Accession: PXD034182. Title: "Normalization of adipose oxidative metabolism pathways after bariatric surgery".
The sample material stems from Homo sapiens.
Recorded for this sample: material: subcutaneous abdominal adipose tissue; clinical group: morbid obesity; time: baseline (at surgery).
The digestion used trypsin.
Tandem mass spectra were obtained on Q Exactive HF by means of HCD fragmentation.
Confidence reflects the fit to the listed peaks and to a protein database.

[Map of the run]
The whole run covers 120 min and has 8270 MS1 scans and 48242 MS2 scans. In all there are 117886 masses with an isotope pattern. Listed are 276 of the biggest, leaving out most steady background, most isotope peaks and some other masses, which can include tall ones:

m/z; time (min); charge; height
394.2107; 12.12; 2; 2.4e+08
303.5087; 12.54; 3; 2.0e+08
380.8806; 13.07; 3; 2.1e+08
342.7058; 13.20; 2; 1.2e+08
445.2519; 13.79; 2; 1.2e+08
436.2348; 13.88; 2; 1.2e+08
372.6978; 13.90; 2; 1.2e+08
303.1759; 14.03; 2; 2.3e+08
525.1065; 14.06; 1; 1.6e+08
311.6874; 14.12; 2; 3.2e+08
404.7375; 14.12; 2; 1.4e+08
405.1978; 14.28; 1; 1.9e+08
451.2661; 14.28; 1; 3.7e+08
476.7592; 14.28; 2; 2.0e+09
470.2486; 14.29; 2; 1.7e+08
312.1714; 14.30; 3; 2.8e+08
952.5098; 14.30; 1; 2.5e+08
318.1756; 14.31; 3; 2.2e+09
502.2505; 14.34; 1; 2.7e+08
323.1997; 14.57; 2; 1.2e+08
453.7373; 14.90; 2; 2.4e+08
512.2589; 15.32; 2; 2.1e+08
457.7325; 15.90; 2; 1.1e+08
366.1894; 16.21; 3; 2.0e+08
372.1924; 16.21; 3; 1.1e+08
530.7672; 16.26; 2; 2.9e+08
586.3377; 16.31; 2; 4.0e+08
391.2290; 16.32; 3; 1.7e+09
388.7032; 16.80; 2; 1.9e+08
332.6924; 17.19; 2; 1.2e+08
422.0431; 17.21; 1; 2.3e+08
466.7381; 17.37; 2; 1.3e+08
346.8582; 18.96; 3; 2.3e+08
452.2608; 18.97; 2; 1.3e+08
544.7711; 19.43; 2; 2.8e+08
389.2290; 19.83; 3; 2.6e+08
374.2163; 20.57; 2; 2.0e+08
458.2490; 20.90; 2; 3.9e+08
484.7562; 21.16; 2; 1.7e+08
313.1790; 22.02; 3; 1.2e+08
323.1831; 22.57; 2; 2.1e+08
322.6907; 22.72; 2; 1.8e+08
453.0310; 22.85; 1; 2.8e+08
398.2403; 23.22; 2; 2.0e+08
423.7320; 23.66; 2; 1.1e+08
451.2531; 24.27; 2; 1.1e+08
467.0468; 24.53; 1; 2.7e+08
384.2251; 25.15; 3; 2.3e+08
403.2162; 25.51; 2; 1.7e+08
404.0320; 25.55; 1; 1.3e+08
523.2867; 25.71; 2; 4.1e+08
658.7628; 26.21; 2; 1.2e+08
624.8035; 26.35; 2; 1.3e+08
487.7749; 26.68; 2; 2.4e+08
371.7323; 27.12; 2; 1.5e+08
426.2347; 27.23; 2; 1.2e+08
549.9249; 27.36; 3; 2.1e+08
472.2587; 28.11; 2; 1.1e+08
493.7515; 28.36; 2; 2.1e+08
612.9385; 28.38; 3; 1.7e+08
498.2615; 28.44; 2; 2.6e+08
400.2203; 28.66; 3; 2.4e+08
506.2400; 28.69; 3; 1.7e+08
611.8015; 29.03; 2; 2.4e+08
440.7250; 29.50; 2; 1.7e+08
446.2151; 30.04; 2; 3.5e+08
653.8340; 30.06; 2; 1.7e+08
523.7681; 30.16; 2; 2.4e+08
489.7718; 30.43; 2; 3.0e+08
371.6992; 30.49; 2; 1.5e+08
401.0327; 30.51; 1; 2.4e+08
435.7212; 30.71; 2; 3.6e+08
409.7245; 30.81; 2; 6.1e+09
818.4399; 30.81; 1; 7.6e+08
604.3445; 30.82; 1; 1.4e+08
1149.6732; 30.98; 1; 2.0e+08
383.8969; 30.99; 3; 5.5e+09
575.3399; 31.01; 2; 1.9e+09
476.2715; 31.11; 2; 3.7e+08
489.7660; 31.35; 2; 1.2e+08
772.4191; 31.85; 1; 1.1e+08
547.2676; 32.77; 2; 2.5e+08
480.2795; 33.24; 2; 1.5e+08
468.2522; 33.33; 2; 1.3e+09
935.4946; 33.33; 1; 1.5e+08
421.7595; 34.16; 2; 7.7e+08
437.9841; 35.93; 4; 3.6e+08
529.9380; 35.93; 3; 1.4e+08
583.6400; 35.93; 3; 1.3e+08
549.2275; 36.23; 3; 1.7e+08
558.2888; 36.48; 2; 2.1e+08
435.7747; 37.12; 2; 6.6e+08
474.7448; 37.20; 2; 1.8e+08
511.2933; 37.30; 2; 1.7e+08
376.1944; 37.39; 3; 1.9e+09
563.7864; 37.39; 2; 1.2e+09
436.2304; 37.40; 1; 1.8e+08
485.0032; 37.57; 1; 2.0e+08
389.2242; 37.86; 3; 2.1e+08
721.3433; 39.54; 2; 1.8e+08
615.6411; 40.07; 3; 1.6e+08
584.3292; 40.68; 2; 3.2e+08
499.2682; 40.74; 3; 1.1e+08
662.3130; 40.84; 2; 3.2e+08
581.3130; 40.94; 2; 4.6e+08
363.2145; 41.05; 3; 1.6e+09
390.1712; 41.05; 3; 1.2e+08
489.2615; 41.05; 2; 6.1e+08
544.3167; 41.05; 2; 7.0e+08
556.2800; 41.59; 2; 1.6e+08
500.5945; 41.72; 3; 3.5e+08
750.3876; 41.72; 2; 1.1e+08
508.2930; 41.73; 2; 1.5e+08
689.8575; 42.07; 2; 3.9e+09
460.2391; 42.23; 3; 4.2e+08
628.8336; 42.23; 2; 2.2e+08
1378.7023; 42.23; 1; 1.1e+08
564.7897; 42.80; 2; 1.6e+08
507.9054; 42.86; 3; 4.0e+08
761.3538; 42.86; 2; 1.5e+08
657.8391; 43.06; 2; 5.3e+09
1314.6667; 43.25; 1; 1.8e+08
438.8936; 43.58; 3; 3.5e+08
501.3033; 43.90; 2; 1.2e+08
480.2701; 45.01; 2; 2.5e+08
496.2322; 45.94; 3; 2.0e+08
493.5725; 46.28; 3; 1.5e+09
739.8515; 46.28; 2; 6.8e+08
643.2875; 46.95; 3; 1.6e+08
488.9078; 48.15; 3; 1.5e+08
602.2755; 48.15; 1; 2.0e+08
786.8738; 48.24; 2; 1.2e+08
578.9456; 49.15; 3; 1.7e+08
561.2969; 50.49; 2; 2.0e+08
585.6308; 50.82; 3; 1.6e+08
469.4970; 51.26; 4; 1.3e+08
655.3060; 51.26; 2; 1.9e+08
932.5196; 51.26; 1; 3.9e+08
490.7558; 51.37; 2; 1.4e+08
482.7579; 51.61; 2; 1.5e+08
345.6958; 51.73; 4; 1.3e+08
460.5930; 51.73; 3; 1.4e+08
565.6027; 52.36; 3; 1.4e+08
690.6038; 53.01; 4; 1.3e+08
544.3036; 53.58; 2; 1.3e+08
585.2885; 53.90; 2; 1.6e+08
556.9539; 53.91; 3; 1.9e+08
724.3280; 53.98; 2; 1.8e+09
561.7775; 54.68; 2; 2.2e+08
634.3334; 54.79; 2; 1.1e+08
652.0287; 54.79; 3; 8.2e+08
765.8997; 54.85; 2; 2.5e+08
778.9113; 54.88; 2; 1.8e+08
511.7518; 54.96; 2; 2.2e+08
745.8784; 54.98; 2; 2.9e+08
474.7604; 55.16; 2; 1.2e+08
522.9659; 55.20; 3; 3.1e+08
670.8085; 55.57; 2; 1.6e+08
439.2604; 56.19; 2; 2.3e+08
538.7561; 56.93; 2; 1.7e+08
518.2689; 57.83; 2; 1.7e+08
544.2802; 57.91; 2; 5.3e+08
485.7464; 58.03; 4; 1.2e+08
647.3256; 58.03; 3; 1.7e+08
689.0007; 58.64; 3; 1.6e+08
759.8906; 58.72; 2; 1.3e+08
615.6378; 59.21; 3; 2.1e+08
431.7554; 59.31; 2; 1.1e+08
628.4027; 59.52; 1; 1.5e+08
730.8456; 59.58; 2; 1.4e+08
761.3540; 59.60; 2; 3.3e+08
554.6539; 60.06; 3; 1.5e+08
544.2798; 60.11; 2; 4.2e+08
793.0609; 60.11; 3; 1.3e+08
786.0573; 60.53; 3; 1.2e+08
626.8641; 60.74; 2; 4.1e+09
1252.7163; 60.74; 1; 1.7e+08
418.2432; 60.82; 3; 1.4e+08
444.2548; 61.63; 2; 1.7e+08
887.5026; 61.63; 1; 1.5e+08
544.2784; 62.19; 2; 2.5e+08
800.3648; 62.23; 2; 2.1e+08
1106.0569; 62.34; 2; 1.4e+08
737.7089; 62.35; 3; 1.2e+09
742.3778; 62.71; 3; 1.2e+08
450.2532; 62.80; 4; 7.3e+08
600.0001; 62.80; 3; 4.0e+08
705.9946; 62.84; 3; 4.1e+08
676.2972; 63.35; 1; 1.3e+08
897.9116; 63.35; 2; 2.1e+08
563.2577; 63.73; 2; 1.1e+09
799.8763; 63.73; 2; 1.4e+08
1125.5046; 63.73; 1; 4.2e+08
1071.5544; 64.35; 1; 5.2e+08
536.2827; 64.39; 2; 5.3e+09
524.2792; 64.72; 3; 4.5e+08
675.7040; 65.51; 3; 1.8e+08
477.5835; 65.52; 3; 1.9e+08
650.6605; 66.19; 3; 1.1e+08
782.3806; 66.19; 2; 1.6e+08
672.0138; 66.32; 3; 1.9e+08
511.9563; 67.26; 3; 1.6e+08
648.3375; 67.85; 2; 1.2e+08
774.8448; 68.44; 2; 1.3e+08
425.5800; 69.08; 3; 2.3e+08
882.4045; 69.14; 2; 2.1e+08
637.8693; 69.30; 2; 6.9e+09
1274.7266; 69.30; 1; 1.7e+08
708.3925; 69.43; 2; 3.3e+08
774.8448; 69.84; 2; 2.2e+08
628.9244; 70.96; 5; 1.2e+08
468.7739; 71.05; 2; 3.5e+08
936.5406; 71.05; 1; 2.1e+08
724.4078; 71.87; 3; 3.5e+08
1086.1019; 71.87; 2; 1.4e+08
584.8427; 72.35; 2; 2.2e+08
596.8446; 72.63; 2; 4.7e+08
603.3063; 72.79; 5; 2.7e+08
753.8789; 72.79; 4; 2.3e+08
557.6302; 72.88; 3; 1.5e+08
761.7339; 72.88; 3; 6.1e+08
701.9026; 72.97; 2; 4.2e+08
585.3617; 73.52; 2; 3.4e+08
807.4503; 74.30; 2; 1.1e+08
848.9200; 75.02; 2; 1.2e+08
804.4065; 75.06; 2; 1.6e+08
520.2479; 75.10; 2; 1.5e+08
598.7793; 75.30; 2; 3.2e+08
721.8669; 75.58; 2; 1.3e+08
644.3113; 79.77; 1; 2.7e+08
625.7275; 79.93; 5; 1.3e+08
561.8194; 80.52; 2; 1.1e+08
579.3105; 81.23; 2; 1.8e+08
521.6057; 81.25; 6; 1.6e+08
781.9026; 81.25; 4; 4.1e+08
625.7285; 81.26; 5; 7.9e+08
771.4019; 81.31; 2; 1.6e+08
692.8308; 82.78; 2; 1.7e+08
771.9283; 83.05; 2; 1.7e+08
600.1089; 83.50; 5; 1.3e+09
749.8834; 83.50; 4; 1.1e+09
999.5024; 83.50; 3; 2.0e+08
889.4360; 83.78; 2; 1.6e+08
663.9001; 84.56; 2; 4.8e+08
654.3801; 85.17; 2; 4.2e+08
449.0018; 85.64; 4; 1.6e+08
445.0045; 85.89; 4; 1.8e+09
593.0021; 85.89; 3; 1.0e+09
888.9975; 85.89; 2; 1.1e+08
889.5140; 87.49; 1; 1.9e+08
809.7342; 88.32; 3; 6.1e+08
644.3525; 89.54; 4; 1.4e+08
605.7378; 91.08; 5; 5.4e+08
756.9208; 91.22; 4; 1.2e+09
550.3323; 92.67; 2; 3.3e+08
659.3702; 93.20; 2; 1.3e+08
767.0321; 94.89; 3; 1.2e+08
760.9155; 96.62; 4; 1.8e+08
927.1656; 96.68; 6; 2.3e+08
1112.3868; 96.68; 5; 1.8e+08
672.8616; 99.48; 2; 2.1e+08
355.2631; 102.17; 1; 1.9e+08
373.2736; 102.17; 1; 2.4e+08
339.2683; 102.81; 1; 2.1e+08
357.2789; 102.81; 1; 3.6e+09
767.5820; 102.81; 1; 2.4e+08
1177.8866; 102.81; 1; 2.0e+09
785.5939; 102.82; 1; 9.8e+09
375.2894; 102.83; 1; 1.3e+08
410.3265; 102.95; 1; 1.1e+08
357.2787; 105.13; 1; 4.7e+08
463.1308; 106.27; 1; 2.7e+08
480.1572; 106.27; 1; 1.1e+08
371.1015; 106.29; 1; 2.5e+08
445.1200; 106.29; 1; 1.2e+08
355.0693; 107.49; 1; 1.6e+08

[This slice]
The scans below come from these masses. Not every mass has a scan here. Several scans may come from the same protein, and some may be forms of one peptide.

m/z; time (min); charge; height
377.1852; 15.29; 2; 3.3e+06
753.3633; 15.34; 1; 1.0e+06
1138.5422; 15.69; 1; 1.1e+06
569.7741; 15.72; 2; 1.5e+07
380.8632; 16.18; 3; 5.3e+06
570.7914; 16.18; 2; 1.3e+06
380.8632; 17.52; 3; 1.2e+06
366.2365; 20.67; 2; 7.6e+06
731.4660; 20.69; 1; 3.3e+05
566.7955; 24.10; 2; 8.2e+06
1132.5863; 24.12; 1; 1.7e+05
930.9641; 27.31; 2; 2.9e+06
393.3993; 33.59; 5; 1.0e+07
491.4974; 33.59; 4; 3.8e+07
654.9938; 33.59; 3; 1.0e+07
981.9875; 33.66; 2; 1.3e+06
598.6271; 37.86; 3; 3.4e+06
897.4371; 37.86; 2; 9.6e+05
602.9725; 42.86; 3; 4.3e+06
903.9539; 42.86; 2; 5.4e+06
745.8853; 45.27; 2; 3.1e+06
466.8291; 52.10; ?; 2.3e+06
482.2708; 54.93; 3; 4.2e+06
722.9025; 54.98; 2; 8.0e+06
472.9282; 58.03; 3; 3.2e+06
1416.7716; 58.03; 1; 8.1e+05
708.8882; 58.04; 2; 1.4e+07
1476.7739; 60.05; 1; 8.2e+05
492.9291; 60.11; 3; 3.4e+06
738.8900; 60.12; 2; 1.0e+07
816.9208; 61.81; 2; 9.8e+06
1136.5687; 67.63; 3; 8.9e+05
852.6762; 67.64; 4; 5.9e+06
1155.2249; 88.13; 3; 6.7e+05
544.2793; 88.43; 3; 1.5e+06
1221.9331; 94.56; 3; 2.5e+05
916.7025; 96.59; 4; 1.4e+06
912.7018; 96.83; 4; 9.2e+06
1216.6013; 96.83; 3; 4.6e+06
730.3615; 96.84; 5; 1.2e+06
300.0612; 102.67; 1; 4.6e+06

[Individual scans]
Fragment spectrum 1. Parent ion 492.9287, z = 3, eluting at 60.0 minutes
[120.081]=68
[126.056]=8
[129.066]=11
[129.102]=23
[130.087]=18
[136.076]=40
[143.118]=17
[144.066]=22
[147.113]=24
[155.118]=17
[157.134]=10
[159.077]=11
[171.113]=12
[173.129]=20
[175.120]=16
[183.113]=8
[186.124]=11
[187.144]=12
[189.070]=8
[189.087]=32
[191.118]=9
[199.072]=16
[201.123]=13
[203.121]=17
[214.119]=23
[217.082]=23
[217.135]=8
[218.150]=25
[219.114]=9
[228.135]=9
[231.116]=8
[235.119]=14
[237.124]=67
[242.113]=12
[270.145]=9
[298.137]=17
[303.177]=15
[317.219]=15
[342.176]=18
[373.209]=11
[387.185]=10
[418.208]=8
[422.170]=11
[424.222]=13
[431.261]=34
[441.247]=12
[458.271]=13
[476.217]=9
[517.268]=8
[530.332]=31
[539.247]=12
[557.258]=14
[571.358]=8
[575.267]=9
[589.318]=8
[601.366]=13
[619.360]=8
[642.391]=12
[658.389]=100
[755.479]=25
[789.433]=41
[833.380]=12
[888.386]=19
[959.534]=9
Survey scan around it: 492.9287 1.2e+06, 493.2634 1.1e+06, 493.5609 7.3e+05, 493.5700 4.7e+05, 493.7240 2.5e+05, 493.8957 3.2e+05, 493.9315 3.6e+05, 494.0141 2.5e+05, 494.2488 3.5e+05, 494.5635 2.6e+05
First choice: DTVTTGLMGAVNVAK
Confidence in the match: confident
Fragment assignments:
147.113 y1
218.150 y2
317.219 y3
431.261 y4
530.332 y5
601.366 y6
658.389 y7
789.433 y8
959.534 y10
217.082 b2
575.267 b6
129.102 y1-H2O
130.087 y1-NH3
201.123 y2-NH3
199.072 b2-H2O
298.137 b3-H2O
557.258 b6-H2O
189.087 a2
228.135 internal GAV
342.176 internal GAVN
373.209 internal TTGL

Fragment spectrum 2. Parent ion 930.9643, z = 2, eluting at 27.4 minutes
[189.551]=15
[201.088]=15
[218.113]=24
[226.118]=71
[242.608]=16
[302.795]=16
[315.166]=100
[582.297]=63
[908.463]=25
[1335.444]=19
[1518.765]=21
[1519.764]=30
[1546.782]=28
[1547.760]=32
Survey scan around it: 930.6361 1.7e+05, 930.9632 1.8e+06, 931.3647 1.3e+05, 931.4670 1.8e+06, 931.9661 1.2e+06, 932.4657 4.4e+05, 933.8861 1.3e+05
First choice: ARPAADPTGAPAAEAAQPQA
Confidence in the match: tentative
Fragment assignments:
218.113 y2
315.166 y3
582.297 b6
908.463 b10
1546.782 b17
201.088 y2-NH3
1518.765 a17
226.118 internal QP
1519.764 a17 M+1

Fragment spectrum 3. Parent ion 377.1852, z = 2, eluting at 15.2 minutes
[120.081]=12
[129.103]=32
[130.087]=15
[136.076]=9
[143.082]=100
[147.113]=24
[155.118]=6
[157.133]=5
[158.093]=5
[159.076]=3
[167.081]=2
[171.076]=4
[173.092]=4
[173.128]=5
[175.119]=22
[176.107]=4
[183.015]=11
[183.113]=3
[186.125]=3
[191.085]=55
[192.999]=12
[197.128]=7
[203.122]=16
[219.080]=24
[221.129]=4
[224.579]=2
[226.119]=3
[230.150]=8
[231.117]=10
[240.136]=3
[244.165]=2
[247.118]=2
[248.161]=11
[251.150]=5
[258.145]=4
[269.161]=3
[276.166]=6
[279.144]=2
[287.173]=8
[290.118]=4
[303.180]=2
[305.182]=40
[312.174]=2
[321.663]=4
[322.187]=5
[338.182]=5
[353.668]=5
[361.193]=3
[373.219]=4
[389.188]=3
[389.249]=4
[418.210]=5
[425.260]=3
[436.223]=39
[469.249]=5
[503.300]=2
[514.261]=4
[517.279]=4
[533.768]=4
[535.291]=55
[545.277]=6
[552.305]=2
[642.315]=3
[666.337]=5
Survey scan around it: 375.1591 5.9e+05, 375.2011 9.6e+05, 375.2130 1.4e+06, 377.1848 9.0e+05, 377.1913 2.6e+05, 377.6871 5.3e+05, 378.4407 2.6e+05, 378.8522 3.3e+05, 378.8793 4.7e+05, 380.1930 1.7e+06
First choice: SMVMGTK
Confidence in the match: confident
Fragment assignments:
147.113 y1
248.161 y2
305.182 y3
436.223 y4
535.291 y5
666.337 y6
219.080 b2
129.103 y1-H2O
130.087 y1-NH3
230.150 y2-H2O
287.173 y3-H2O
418.210 y4-H2O
517.279 y5-H2O
191.085 a2
159.076 internal GT
203.122 internal MV-CO
231.117 internal MV
290.118 internal MGT
389.188 internal VMGT

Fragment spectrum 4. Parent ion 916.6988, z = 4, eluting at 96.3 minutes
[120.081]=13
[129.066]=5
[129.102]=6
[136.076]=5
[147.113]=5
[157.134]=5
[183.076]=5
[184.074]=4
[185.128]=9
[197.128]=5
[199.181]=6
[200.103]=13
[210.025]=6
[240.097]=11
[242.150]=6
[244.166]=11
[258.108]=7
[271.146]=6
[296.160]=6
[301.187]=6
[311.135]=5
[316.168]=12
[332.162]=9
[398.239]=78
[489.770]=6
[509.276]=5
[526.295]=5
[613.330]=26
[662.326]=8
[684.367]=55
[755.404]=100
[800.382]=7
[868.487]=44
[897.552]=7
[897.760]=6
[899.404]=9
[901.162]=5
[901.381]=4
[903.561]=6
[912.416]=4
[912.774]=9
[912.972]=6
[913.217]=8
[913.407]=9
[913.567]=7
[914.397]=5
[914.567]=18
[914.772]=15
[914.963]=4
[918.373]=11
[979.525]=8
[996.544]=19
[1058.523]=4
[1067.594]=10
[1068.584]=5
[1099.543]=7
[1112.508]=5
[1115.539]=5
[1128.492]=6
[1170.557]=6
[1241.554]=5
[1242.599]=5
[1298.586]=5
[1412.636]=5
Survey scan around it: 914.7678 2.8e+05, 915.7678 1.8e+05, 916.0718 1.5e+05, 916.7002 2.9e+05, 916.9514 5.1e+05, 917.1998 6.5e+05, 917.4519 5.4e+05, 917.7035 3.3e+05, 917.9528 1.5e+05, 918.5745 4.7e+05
First choice: LAM[Oxidation]LQNELEGLGDIFHPMNAEEQAQLAASQPGPK
Confidence in the match: leaning
Next best: LAMLQNELEGLGDIFHPM[Oxidation]NAEEQAQLAASQPGPK, doubtful
These differ only in where the modification sits.
Fragment assignments (first sequence):
147.113 y1
244.166 y2
301.187 y3
398.239 y4
526.295 y5
613.330 y6
684.367 y7
755.404 y8
868.487 y9
996.544 y10
185.128 b2
332.162 b3
1058.523 b9
1115.539 b10
1170.557 b21++
129.102 y1-H2O
509.276 y5-NH3
979.525 y10-NH3
489.770 y10-H2O++
157.134 a2
200.103 internal QA
240.097 internal EQ-H2O
242.150 internal LQ
258.108 internal EQ
120.081 F immonium

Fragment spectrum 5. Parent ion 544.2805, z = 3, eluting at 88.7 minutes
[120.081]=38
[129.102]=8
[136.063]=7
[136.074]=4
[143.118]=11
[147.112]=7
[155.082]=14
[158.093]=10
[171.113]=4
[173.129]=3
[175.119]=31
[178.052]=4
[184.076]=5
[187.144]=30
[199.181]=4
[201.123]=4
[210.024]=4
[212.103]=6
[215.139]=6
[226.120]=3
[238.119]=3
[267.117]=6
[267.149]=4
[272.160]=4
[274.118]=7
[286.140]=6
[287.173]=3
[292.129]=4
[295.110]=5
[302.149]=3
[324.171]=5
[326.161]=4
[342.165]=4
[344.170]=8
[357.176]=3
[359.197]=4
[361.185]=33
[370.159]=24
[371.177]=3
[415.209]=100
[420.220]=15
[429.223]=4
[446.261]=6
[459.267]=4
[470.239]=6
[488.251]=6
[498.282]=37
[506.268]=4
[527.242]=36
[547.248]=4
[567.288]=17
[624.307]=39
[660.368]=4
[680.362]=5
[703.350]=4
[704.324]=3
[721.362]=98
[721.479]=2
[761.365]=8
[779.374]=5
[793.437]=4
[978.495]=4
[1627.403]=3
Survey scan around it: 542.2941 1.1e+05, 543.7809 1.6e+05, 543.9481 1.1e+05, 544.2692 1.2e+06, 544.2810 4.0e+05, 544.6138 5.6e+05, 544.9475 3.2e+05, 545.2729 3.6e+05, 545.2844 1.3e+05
First choice: TLGSFFGSLPGFSSAR
Confidence in the match: confident
Fragment assignments:
175.119 y1
420.220 y4
567.288 y5
624.307 y6
721.362 y7
361.185 y7++
978.495 y10
215.139 b2
272.160 b3
359.197 b4
158.093 y1-NH3
703.350 y7-H2O
488.251 b5-H2O
779.374 b8-H2O
187.144 a2
143.118 internal LG-CO
155.082 internal PG
171.113 internal LG
173.129 internal SL-CO
201.123 internal SL
274.118 internal GSF-H2O
292.129 internal GSF
302.149 internal PGF
547.248 internal PGFSSA
120.081 F immonium

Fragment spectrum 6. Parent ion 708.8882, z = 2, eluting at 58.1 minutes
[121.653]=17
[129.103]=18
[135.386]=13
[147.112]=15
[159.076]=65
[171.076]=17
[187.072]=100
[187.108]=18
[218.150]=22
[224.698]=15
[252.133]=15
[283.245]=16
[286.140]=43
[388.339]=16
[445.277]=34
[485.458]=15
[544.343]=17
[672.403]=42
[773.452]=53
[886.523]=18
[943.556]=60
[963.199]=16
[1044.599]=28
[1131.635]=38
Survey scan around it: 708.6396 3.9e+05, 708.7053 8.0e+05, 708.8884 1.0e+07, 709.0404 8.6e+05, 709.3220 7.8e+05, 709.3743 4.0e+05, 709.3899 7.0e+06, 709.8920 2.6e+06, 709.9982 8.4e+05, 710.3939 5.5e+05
First choice: DAVSTGLTGAVNLAK
Confidence in the match: confident
Fragment assignments:
147.112 y1
218.150 y2
445.277 y4
544.343 y5
672.403 y7
773.452 y8
886.523 y9
943.556 y10
1044.599 y11
1131.635 y12
187.072 b2
286.140 b3
129.103 y1-H2O
159.076 a2
187.108 internal VS

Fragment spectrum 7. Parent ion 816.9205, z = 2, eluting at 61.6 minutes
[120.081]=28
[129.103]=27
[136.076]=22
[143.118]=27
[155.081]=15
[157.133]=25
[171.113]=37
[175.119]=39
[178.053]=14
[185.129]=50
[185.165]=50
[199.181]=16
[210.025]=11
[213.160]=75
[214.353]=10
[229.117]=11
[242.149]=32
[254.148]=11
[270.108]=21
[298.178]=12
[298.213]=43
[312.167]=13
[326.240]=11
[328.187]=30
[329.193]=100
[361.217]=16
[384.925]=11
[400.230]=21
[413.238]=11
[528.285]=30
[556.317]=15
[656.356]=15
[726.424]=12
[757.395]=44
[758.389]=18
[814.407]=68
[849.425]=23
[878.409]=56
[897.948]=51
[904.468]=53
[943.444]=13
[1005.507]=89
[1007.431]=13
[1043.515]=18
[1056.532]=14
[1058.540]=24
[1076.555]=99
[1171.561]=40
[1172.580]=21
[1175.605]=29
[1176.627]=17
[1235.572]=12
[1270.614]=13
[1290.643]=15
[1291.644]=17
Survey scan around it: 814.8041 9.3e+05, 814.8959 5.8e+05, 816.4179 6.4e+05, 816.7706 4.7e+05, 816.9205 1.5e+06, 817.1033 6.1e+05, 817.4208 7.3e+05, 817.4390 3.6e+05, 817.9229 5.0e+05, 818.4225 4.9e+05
First choice: GLATDVATFTQGAAPGR
Confidence in the match: confident
Fragment assignments:
175.119 y1
329.193 y3
400.230 y4
528.285 y6
656.356 y7
757.395 y8
904.468 y9
1005.507 y10
1076.555 y11
1175.605 y12
1290.643 y13
171.113 b2
242.149 b3
312.167 y3-NH3
1058.540 y11-H2O
143.118 a2
155.081 internal PG
157.133 internal LA-CO
185.129 internal LA
120.081 F immonium
1291.644 y13 M+1

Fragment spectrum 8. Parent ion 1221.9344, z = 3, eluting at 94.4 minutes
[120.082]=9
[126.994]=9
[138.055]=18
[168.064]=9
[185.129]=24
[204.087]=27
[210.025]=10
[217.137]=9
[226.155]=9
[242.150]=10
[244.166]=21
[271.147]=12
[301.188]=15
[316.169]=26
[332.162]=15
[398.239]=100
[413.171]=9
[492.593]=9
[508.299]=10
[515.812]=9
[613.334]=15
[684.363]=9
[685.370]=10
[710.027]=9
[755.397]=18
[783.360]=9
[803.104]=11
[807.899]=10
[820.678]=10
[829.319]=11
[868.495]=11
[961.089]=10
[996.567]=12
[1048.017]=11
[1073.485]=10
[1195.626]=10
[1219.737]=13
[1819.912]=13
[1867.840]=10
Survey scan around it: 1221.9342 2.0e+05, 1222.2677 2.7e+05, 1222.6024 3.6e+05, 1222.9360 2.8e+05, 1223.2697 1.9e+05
First choice: LAMLQNELEGLGDIFHPM[Oxidation]NAEEQAQLAASQPGPK
Confidence in the match: leaning
Next best: LAM[Oxidation]LQNELEGLGDIFHPMNAEEQAQLAASQPGPK, doubtful
These differ only in where the modification sits.
Fragment assignments (first sequence):
244.166 y2
301.188 y3
398.239 y4
613.334 y6
684.363 y7
755.397 y8
868.495 y9
996.567 y10
1195.626 y12
185.129 b2
316.169 b3
226.155 y2-H2O
783.360 b7-NH3
242.150 internal LQ
120.082 F immonium

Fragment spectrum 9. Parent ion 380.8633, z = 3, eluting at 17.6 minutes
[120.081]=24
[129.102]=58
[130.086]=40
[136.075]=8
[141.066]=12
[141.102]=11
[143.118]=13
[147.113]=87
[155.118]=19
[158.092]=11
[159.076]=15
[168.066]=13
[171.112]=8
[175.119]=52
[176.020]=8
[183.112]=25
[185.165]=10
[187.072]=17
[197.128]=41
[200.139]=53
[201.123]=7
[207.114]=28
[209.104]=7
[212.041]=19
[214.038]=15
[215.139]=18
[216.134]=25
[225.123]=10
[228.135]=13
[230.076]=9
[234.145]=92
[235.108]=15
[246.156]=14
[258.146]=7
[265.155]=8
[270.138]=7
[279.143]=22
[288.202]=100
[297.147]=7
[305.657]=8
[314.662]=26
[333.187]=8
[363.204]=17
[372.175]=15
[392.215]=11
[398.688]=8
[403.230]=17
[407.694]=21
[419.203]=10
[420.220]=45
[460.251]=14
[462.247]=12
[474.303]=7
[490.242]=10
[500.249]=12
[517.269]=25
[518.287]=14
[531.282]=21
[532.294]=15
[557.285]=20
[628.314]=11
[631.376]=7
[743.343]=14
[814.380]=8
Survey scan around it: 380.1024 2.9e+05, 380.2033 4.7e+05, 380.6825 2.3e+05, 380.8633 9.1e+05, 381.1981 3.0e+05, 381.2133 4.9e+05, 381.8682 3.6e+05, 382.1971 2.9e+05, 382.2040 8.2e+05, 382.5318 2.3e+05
First choice: NLVAN[Deamidated]AHSSAR
Confidence in the match: confident
Fragment assignments:
175.119 y1
246.156 y2
333.187 y3
420.220 y4
279.143 y5++
628.314 y6
314.662 y6++
743.343 y7
372.175 y7++
814.380 y8
407.694 y8++
228.135 b2
158.092 y1-NH3
270.138 y5-H2O++
305.657 y6-H2O++
398.688 y8-H2O++
200.139 a2

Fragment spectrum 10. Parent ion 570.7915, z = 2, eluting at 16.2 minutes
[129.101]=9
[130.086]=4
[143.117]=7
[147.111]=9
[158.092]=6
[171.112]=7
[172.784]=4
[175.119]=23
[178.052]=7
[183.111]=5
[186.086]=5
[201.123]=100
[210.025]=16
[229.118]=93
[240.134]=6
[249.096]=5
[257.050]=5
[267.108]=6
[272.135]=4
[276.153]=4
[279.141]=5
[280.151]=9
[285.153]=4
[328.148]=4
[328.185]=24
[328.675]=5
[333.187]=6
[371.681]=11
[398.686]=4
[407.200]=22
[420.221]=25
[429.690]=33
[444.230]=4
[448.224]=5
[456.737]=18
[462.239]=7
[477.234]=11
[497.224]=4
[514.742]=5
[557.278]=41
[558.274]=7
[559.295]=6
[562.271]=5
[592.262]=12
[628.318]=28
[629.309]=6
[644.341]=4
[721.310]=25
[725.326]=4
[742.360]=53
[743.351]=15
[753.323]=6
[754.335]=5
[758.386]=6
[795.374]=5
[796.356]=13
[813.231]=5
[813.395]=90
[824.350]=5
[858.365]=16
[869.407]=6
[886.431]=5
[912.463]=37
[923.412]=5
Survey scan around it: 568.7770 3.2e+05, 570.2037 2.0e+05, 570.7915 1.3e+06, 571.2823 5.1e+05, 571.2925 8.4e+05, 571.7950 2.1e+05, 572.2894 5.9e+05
The same neutral mass as scan 9, at another charge. A modification may sit on another residue here, which would move the fragments between the two sites. Recurring here: that scan's y1, y3, y4, y5++ and y6.
First choice: N[Deamidated]LVANAHSSAR
Confidence in the match: confident
Fragment assignments:
175.119 y1
333.187 y3
420.221 y4
557.278 y5
279.141 y5++
628.318 y6
742.360 y7
371.681 y7++
813.395 y8
407.200 y8++
912.463 y9
456.737 y9++
229.118 b2
328.185 b3
448.224 b9++
158.092 y1-NH3
725.326 y7-NH3
795.374 y8-H2O
796.356 y8-NH3
398.686 y8-NH3++
201.123 a2
562.271 precursor-NH3++
143.117 internal VA-CO
171.112 internal VA
186.086 internal AN

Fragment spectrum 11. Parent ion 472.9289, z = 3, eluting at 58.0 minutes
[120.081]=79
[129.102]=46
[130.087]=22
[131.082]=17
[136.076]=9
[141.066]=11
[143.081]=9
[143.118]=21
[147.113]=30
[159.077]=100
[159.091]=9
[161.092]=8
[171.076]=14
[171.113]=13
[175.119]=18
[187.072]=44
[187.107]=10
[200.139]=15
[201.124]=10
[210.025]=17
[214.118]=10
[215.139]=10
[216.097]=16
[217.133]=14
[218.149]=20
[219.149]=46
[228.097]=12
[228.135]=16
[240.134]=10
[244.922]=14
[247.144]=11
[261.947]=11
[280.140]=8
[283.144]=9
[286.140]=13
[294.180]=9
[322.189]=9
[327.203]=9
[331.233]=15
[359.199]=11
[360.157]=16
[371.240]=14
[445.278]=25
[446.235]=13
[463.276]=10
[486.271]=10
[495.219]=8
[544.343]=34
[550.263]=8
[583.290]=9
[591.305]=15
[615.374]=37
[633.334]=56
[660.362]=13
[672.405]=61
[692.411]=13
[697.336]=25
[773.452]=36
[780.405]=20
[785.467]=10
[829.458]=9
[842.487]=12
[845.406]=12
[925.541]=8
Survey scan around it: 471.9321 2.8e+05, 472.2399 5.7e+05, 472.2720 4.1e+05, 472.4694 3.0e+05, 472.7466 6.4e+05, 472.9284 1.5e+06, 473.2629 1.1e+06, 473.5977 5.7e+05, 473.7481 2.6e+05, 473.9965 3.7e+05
The same neutral mass as scan 6, at another charge and at about the same time. Shared peaks include that scan's b2, b3, y1, y2, y4, y5, y7 and y8.
First choice: DAVSTGLTGAVNLAK
Confidence in the match: confident
Fragment assignments:
147.113 y1
218.149 y2
331.233 y3
445.278 y4
544.343 y5
672.405 y7
773.452 y8
187.072 b2
286.140 b3
129.102 y1-H2O
130.087 y1-NH3
200.139 y2-H2O
201.124 y2-NH3
925.541 y10-H2O
463.276 y10-H2O++
159.077 a2
228.135 internal GAV
327.203 internal VNL

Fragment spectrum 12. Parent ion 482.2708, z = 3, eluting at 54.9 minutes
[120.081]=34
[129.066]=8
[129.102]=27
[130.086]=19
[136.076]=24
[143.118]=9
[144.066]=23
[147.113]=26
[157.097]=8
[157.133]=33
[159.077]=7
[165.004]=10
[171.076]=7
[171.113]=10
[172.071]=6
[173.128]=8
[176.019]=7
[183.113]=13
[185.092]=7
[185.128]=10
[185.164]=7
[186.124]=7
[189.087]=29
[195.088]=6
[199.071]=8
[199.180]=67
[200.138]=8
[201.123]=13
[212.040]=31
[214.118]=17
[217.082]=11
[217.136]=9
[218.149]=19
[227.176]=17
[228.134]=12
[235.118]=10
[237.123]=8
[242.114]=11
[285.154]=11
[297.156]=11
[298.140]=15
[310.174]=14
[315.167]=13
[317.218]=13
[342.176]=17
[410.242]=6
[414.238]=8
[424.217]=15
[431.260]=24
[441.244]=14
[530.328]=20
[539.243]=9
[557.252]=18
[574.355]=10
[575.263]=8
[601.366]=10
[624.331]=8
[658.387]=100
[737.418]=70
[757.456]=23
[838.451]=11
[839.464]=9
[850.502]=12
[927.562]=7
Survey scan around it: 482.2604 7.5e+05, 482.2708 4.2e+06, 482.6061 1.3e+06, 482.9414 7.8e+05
First choice: DTVTTGLVGAVNVAK
Confidence in the match: confident
Fragment assignments:
147.113 y1
218.149 y2
317.218 y3
431.260 y4
530.328 y5
601.366 y6
658.387 y7
757.456 y8
927.562 y10
217.082 b2
575.263 b6
129.102 y1-H2O
130.086 y1-NH3
200.138 y2-H2O
201.123 y2-NH3
414.238 y4-NH3
199.071 b2-H2O
298.140 b3-H2O
557.252 b6-H2O
189.087 a2
228.134 internal VGA
285.154 internal AVN
342.176 internal GAVN

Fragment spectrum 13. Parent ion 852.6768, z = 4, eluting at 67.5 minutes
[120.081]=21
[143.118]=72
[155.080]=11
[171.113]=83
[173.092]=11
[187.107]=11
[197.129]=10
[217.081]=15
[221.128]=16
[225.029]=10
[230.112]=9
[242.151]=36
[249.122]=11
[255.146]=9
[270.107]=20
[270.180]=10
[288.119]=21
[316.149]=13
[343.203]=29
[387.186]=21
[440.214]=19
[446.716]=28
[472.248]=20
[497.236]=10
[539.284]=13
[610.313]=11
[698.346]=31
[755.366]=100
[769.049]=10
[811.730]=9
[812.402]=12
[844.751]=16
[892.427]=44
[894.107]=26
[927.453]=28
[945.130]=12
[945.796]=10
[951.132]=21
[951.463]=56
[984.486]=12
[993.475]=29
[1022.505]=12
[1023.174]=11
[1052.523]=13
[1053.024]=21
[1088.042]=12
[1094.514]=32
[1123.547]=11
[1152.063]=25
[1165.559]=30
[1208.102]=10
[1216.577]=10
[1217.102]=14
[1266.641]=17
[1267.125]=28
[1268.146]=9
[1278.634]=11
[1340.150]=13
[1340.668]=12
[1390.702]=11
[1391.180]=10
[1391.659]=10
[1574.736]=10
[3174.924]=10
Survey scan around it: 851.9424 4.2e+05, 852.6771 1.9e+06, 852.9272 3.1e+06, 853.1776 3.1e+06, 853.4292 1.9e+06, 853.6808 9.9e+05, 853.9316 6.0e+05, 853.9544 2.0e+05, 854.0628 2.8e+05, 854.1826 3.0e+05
First choice: GLATDVATFTQGAAPGREDTGLLATTHGPEEAPR
Confidence in the match: confident
Fragment assignments:
472.248 y4
698.346 y6
755.366 y7
892.427 y8
446.716 y8++
993.475 y9
497.236 y9++
1094.514 y10
1165.559 y11
1278.634 y12
1052.523 y20++
1088.042 y21++
1123.547 y22++
1152.063 y23++
1266.641 y25++
844.751 y25+++
1340.150 y26++
1390.702 y27++
927.453 y27+++
951.132 y28+++
171.113 b2
242.151 b3
343.203 b4
1208.102 b25++
1022.505 b31+++
255.146 y2-NH3
440.214 b5-H2O
539.284 b6-H2O
610.313 b7-H2O
1216.577 b13-NH3
143.118 a2
155.080 internal PG
173.092 internal AT
217.081 internal TD
221.128 internal TF-CO
230.112 internal TQ
249.122 internal TF
270.107 internal ATD-H2O
288.119 internal ATD
316.149 internal TDV
387.186 internal ATDV
120.081 F immonium
951.463 y28+++ M+1
1053.024 y20++ M+1

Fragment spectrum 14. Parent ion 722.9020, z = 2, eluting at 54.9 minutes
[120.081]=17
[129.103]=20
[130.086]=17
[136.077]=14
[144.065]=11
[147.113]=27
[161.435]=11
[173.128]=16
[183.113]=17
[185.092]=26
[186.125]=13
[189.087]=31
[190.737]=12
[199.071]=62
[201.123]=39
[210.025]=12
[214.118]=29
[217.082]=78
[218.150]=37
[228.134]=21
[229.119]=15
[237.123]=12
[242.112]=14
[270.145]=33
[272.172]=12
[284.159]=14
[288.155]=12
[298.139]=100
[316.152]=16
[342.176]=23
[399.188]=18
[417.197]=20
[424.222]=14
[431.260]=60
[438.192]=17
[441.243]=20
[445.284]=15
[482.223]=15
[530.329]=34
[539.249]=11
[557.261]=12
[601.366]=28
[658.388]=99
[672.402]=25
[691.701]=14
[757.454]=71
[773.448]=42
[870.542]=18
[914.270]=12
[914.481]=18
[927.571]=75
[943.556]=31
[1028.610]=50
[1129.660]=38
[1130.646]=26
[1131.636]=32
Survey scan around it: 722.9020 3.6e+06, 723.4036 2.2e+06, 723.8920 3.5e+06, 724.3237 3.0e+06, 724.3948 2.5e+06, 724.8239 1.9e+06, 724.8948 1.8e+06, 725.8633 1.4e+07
Same neutral mass as scan 12, in a different charge state and at about the same time. Shared peaks include scan 12's y1, y2, y4, y5, y6, y7, y8 and y10.
First choice: DTVTTGLVGAVNVAK
Confidence in the match: confident
Fragment assignments:
147.113 y1
218.150 y2
431.260 y4
530.329 y5
601.366 y6
658.388 y7
757.454 y8
870.542 y9
927.571 y10
1028.610 y11
1129.660 y12
217.082 b2
316.152 b3
417.197 b4
129.103 y1-H2O
130.086 y1-NH3
201.123 y2-NH3
199.071 b2-H2O
298.139 b3-H2O
399.188 b4-H2O
557.261 b6-H2O
189.087 a2
288.155 a3
186.125 internal VN-CO
214.118 internal VN
228.134 internal VGA
342.176 internal GAVN

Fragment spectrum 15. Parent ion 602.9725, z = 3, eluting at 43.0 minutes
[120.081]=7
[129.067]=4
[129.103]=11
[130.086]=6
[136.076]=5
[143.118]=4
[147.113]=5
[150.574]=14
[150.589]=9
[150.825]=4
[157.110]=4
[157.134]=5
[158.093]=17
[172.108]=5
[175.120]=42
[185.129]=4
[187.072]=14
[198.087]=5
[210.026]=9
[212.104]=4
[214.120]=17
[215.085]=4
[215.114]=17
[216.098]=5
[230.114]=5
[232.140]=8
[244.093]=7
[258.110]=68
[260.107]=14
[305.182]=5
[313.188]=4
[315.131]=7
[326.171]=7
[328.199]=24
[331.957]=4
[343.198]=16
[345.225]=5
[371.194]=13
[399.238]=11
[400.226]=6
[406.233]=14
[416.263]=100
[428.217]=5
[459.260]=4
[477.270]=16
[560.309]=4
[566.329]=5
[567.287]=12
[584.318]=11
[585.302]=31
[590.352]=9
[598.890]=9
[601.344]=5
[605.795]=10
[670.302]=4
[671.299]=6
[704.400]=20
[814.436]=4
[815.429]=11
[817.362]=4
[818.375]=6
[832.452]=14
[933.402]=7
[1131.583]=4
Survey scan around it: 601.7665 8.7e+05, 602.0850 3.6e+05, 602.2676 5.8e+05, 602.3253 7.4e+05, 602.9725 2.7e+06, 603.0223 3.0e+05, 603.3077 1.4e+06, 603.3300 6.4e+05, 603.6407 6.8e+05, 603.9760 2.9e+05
First choice: GAMQTGLNTTQNIATGTK
Confidence in the match: confident
Fragment assignments:
147.113 y1
305.182 y3
406.233 y4
477.270 y5
590.352 y6
704.400 y7
832.452 y8
129.067 b2
260.107 b3
129.103 y1-H2O
130.086 y1-NH3
459.260 y5-H2O
814.436 y8-H2O
815.429 y8-NH3
1131.583 y11-NH3

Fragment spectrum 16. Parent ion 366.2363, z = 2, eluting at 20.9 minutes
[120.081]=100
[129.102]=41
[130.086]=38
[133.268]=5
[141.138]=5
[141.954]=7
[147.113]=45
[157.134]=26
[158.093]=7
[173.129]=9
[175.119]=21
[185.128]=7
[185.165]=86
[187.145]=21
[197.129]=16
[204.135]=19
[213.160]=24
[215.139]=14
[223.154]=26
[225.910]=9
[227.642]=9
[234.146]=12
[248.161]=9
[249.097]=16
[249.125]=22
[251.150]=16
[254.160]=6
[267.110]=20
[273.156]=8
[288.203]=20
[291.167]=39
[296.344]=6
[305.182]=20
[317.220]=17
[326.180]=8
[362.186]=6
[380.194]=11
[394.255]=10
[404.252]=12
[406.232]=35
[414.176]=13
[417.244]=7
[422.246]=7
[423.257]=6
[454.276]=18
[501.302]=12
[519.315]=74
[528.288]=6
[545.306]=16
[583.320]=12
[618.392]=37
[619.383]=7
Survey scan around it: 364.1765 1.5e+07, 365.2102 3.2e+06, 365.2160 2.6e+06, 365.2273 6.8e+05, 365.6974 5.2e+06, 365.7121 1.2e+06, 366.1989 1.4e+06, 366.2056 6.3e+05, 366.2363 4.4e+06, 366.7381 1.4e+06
First choice: IVLTGTK
Confidence in the match: confident
Fragment assignments:
147.113 y1
248.161 y2
305.182 y3
406.232 y4
519.315 y5
213.160 b2
129.102 y1-H2O
130.086 y1-NH3
501.302 y5-H2O
185.165 a2

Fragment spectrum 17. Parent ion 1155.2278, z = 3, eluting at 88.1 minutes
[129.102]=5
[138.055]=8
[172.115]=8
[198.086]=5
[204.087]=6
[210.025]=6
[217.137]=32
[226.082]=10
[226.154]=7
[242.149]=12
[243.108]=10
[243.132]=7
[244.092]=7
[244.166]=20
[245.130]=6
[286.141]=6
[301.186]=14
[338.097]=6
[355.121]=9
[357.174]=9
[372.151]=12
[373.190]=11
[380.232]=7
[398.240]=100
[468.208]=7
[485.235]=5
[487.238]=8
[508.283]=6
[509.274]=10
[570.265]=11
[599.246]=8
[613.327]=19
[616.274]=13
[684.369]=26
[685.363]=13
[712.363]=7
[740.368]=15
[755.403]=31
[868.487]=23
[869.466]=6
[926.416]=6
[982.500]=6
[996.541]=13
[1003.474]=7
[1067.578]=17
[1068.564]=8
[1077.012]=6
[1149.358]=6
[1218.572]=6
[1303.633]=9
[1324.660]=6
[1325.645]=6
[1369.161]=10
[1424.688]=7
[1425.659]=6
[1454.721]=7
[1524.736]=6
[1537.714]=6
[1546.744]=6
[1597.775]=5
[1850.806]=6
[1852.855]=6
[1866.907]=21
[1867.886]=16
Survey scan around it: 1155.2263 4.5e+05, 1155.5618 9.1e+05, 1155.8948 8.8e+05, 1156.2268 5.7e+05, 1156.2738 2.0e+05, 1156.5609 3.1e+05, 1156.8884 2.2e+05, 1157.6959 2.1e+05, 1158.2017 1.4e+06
First choice: MLQNELEGLGDIFHPMNAEEQAQLAASQPGPK
Confidence in the match: confident
Fragment assignments:
244.166 y2
301.186 y3
398.240 y4
613.327 y6
684.369 y7
755.403 y8
868.487 y9
996.541 y10
1067.578 y11
1324.660 y13
1524.736 y15
1866.907 y18
1218.572 y23++
1303.633 y25++
1424.688 y27++
245.130 b2
373.190 b3
487.238 b4
616.274 b5
1597.775 b14
129.102 y1-H2O
226.154 y2-H2O
509.274 y5-NH3
1537.714 y29-NH3++
599.246 b5-NH3
217.137 a2
226.082 internal NE-H2O
242.149 internal LQ
243.108 internal QN
243.132 internal EL
244.092 internal NE
286.141 internal LGD
357.174 internal NEL
372.151 internal QNE
485.235 internal LQNE

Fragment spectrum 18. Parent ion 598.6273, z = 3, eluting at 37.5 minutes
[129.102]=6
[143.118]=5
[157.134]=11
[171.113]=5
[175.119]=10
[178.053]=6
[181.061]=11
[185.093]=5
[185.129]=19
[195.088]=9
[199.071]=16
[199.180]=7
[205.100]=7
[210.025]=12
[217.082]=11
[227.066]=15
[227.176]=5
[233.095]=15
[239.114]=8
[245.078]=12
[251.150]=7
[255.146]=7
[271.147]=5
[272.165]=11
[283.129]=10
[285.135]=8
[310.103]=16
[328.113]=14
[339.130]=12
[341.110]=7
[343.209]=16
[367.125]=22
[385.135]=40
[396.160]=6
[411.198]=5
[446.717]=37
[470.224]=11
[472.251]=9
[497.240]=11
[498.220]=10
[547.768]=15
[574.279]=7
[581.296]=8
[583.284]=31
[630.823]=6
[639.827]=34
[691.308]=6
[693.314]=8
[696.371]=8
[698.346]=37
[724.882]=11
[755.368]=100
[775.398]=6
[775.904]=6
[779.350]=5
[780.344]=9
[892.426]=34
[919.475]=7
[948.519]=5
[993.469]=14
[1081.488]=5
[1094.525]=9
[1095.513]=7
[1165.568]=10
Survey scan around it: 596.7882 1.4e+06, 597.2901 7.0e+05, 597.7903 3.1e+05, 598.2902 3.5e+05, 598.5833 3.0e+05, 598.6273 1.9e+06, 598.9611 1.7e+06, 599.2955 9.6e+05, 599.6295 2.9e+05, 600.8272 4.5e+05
Relative to scan 13, this peptide measures about 1613.82 Da lighter. The peaks in common include that scan's y6, y7, y8, y8++, y9, y9++, y10 and y11.
First choice: EDTGLLATTHGPEEAPR
Confidence in the match: confident
Fragment assignments:
175.119 y1
343.209 y3
472.251 y4
698.346 y6
755.368 y7
892.426 y8
446.717 y8++
993.469 y9
497.240 y9++
1094.525 y10
547.768 y10++
1165.568 y11
583.284 y11++
639.827 y12++
696.371 y13++
724.882 y14++
775.398 y15++
245.078 b2
255.146 y2-NH3
574.279 y11-H2O++
630.823 y12-H2O++
227.066 b2-H2O
328.113 b3-H2O
385.135 b4-H2O
498.220 b5-H2O
217.082 a2
143.118 internal GL-CO
157.134 internal LA-CO
171.113 internal GL
185.129 internal LA
195.088 internal HG
199.180 internal LL-CO
227.176 internal LL
239.114 internal TH
411.198 internal ATTH
775.904 y15++ M+1

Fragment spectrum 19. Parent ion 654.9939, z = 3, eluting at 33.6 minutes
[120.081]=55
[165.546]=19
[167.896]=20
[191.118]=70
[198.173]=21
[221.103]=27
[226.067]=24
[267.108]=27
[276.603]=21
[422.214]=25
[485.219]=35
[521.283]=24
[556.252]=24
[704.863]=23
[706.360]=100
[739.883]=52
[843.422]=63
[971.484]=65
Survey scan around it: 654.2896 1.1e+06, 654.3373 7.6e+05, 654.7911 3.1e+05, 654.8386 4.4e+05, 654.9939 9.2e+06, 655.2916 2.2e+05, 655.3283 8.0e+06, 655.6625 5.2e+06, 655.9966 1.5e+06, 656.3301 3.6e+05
First choice: AFEHAVSHLQHGQFQAR
Confidence in the match: fairly confident
Fragment assignments:
521.283 y4
706.360 y6
843.422 y7
422.214 y7++
971.484 y8
739.883 y13++
485.219 b4
556.252 b5
191.118 a2
267.108 internal EH
120.081 F immonium

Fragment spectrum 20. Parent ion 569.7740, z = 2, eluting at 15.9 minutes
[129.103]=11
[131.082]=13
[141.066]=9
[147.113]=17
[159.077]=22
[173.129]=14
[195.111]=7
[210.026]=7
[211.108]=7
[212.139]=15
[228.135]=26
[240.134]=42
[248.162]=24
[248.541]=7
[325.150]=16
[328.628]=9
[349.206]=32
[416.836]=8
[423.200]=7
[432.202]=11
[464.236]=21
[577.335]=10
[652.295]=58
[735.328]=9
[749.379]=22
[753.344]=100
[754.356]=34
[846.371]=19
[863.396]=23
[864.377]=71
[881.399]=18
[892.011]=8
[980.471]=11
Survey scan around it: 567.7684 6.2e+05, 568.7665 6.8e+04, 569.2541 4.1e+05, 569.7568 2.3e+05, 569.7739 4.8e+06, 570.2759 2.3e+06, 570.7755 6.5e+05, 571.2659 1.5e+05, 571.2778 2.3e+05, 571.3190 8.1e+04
First choice: GTVQTGMDTTK
Confidence in the match: confident
Fragment assignments:
147.113 y1
248.162 y2
349.206 y3
464.236 y4
652.295 y6
753.344 y7
881.399 y8
980.471 y9
159.077 b2
129.103 y1-H2O
735.328 y7-H2O
863.396 y8-H2O
864.377 y8-NH3
432.202 y8-H2O++
141.066 b2-H2O
240.134 b3-H2O
131.082 a2
228.135 internal VQ

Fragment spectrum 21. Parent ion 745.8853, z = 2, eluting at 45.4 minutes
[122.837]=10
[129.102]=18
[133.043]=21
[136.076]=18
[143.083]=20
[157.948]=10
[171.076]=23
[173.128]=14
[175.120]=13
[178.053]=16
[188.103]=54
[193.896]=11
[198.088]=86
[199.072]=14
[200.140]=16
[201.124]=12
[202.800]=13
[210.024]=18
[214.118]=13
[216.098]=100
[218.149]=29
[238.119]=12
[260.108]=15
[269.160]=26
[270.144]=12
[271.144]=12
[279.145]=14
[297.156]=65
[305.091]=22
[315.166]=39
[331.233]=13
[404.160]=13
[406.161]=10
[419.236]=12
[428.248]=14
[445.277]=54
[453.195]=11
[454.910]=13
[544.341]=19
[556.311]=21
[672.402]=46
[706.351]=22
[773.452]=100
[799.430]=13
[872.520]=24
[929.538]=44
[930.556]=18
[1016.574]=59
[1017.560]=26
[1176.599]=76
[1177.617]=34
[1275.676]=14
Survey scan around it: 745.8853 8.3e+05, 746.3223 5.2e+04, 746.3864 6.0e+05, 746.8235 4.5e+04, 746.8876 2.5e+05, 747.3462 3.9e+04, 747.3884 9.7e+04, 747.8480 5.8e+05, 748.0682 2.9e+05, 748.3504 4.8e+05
First choice: NTVC[Carbamidomethyl]SGVTGAVNLAK
Confidence in the match: confident
Fragment assignments:
218.149 y2
331.233 y3
445.277 y4
544.341 y5
672.402 y7
773.452 y8
872.520 y9
929.538 y10
1016.574 y11
1176.599 y12
1275.676 y13
216.098 b2
315.166 b3
129.102 y1-H2O
200.140 y2-H2O
201.124 y2-NH3
428.248 y4-NH3
198.088 b2-H2O
199.072 b2-NH3
297.156 b3-H2O
188.103 a2
214.118 internal VN
260.108 internal VC[Carbamidomethyl]
305.091 internal C[Carbamidomethyl]SG
404.160 internal VC[Carbamidomethyl]SG
133.043 C(cam) immonium

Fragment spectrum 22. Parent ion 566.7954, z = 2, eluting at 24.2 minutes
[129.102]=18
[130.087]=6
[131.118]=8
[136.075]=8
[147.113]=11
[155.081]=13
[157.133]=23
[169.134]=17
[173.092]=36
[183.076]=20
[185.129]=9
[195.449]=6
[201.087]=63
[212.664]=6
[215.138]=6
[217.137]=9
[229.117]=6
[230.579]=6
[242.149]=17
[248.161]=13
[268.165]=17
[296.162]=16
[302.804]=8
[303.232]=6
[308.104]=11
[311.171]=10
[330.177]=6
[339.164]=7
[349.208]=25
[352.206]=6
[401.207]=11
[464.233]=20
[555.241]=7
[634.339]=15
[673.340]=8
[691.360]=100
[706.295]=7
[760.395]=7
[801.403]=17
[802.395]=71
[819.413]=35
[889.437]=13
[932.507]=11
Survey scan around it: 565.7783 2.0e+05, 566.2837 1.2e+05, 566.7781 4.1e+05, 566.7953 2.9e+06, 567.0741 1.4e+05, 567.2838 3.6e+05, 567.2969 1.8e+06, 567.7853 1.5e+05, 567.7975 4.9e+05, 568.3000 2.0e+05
First choice: EAIQGGLDTTK
Confidence in the match: confident
Fragment assignments:
147.113 y1
248.161 y2
349.208 y3
464.233 y4
634.339 y6
691.360 y7
819.413 y8
932.507 y9
201.087 b2
129.102 y1-H2O
130.087 y1-NH3
801.403 y8-H2O
802.395 y8-NH3
401.207 y8-H2O++
183.076 b2-H2O
296.162 b3-H2O
173.092 a2
157.133 internal AI-CO
185.129 internal AI
229.117 internal LD
242.149 internal IQ

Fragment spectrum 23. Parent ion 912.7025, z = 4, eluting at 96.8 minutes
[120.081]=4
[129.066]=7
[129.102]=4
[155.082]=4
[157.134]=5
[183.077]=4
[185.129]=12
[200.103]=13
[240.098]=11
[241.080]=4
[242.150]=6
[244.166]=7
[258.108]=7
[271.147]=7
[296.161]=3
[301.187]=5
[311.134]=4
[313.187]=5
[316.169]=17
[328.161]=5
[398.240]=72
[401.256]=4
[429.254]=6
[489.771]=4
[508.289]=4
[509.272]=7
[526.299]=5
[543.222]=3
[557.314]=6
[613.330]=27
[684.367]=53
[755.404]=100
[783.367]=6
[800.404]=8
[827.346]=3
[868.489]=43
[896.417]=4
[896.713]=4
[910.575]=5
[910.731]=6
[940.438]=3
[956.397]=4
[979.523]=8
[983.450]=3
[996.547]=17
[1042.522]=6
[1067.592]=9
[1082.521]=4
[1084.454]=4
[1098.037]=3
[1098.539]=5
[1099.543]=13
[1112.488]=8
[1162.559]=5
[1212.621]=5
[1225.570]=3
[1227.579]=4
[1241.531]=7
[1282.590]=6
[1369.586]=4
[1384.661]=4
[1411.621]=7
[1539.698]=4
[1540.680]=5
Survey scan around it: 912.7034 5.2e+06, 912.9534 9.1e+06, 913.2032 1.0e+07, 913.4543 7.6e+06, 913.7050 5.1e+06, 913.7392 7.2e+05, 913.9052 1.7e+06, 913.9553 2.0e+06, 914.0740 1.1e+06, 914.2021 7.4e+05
Relative to scan 17, this peptide measures about 184.12 Da heavier. Shared peaks include scan 17's y3, y4, y6, y7, y8, y9, y10 and y11. Moved by the same mass: scan 17's b2 to 429.254 (b4 here), b3 to 557.314 (b5 here), b5 to 800.404 (b7 here).
First choice: LAMLQNELEGLGDIFHPMNAEEQAQLAASQPGPK
Confidence in the match: confident
Fragment assignments:
244.166 y2
301.187 y3
398.240 y4
526.299 y5
613.330 y6
684.367 y7
755.404 y8
868.489 y9
996.547 y10
1067.592 y11
185.129 b2
316.169 b3
429.254 b4
557.314 b5
800.404 b7
1042.522 b9
1099.543 b10
1212.621 b11
1098.037 b20++
1162.559 b21++
129.102 y1-H2O
509.272 y5-NH3
979.523 y10-NH3
489.771 y10-H2O++
783.367 b7-NH3
1082.521 b10-NH3
1282.590 b23-NH3++
157.134 a2
401.256 a4
155.082 internal PG
200.103 internal QA
240.098 internal EQ-H2O
242.150 internal LQ
258.108 internal EQ
313.187 internal AQL
328.161 internal QAQ
543.222 internal PMNAE
120.081 F immonium
1098.539 b20++ M+1

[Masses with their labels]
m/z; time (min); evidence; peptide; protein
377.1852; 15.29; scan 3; SMVMGTK; PLIN4
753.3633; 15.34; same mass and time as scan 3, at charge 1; SMVMGTK; PLIN4
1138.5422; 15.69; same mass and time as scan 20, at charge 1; GTVQTGMDTTK; PLIN4
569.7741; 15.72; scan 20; GTVQTGMDTTK; PLIN4
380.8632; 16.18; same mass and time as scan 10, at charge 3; N[Deamidated]LVANAHSSAR; PLIN4
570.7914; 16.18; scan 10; N[Deamidated]LVANAHSSAR; PLIN4
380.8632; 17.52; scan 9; NLVAN[Deamidated]AHSSAR; PLIN4
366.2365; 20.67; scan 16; IVLTGTK; PLIN4
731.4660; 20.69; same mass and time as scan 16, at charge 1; IVLTGTK; PLIN4
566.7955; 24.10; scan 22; EAIQGGLDTTK; PLIN4
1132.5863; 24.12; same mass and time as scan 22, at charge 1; EAIQGGLDTTK; PLIN4
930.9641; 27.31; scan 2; ARPAADPTGAPAAEAAQPQA (uncertain); PLIN4, if the peptide is right
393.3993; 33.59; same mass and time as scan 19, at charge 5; AFEHAVSHLQHGQFQAR; PLIN4
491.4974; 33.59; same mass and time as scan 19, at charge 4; AFEHAVSHLQHGQFQAR; PLIN4
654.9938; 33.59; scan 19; AFEHAVSHLQHGQFQAR; PLIN4
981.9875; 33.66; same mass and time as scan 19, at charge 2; AFEHAVSHLQHGQFQAR; PLIN4
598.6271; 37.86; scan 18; EDTGLLATTHGPEEAPR; PLIN4
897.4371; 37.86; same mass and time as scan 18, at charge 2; EDTGLLATTHGPEEAPR; PLIN4
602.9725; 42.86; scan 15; GAMQTGLNTTQNIATGTK; PLIN4
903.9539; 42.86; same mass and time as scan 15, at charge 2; GAMQTGLNTTQNIATGTK; PLIN4
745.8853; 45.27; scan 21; NTVC[Carbamidomethyl]SGVTGAVNLAK; PLIN4
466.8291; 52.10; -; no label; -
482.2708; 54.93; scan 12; DTVTTGLVGAVNVAK; PLIN4
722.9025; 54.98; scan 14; DTVTTGLVGAVNVAK; PLIN4
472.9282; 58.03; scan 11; DAVSTGLTGAVNLAK; PLIN4
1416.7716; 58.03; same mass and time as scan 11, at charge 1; DAVSTGLTGAVNLAK; PLIN4
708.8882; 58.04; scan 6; DAVSTGLTGAVNLAK; PLIN4
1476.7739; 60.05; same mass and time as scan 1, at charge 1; DTVTTGLMGAVNVAK; PLIN4
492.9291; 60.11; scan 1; DTVTTGLMGAVNVAK; PLIN4
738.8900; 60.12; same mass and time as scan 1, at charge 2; DTVTTGLMGAVNVAK; PLIN4
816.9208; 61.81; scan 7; GLATDVATFTQGAAPGR; PLIN4
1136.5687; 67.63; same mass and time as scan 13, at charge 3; GLATDVATFTQGAAPGREDTGLLATTHGPEEAPR; PLIN4
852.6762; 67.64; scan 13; GLATDVATFTQGAAPGREDTGLLATTHGPEEAPR; PLIN4
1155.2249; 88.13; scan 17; MLQNELEGLGDIFHPMNAEEQAQLAASQPGPK; PLIN4
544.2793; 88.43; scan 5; TLGSFFGSLPGFSSAR; PLIN4
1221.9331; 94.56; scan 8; LAMLQNELEGLGDIFHPM[Oxidation]NAEEQAQLAASQPGPK (site uncertain); PLIN4
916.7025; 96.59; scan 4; LAM[Oxidation]LQNELEGLGDIFHPMNAEEQAQLAASQPGPK (site uncertain); PLIN4
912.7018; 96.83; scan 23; LAMLQNELEGLGDIFHPMNAEEQAQLAASQPGPK; PLIN4
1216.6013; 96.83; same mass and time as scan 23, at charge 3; LAMLQNELEGLGDIFHPMNAEEQAQLAASQPGPK; PLIN4
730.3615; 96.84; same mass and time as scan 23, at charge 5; LAMLQNELEGLGDIFHPMNAEEQAQLAASQPGPK; PLIN4
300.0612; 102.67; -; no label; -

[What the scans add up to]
- Scans 1, 3, 4, 5, 6, 7, 8, 9, 10, 11, 12, 13, 14, 15, 16, 17, 18, 19, 20, 21, 22 and 23: 17 peptides of Perilipin-4 (PLIN4, Q96Q06). These scans cover residues 18-44, 368-400, 416-433, 460-466, 599-624, 698-712, 896-910, 1115-1182 and 1206-1222 of its 1371 residues. Scan 2 may belong here too.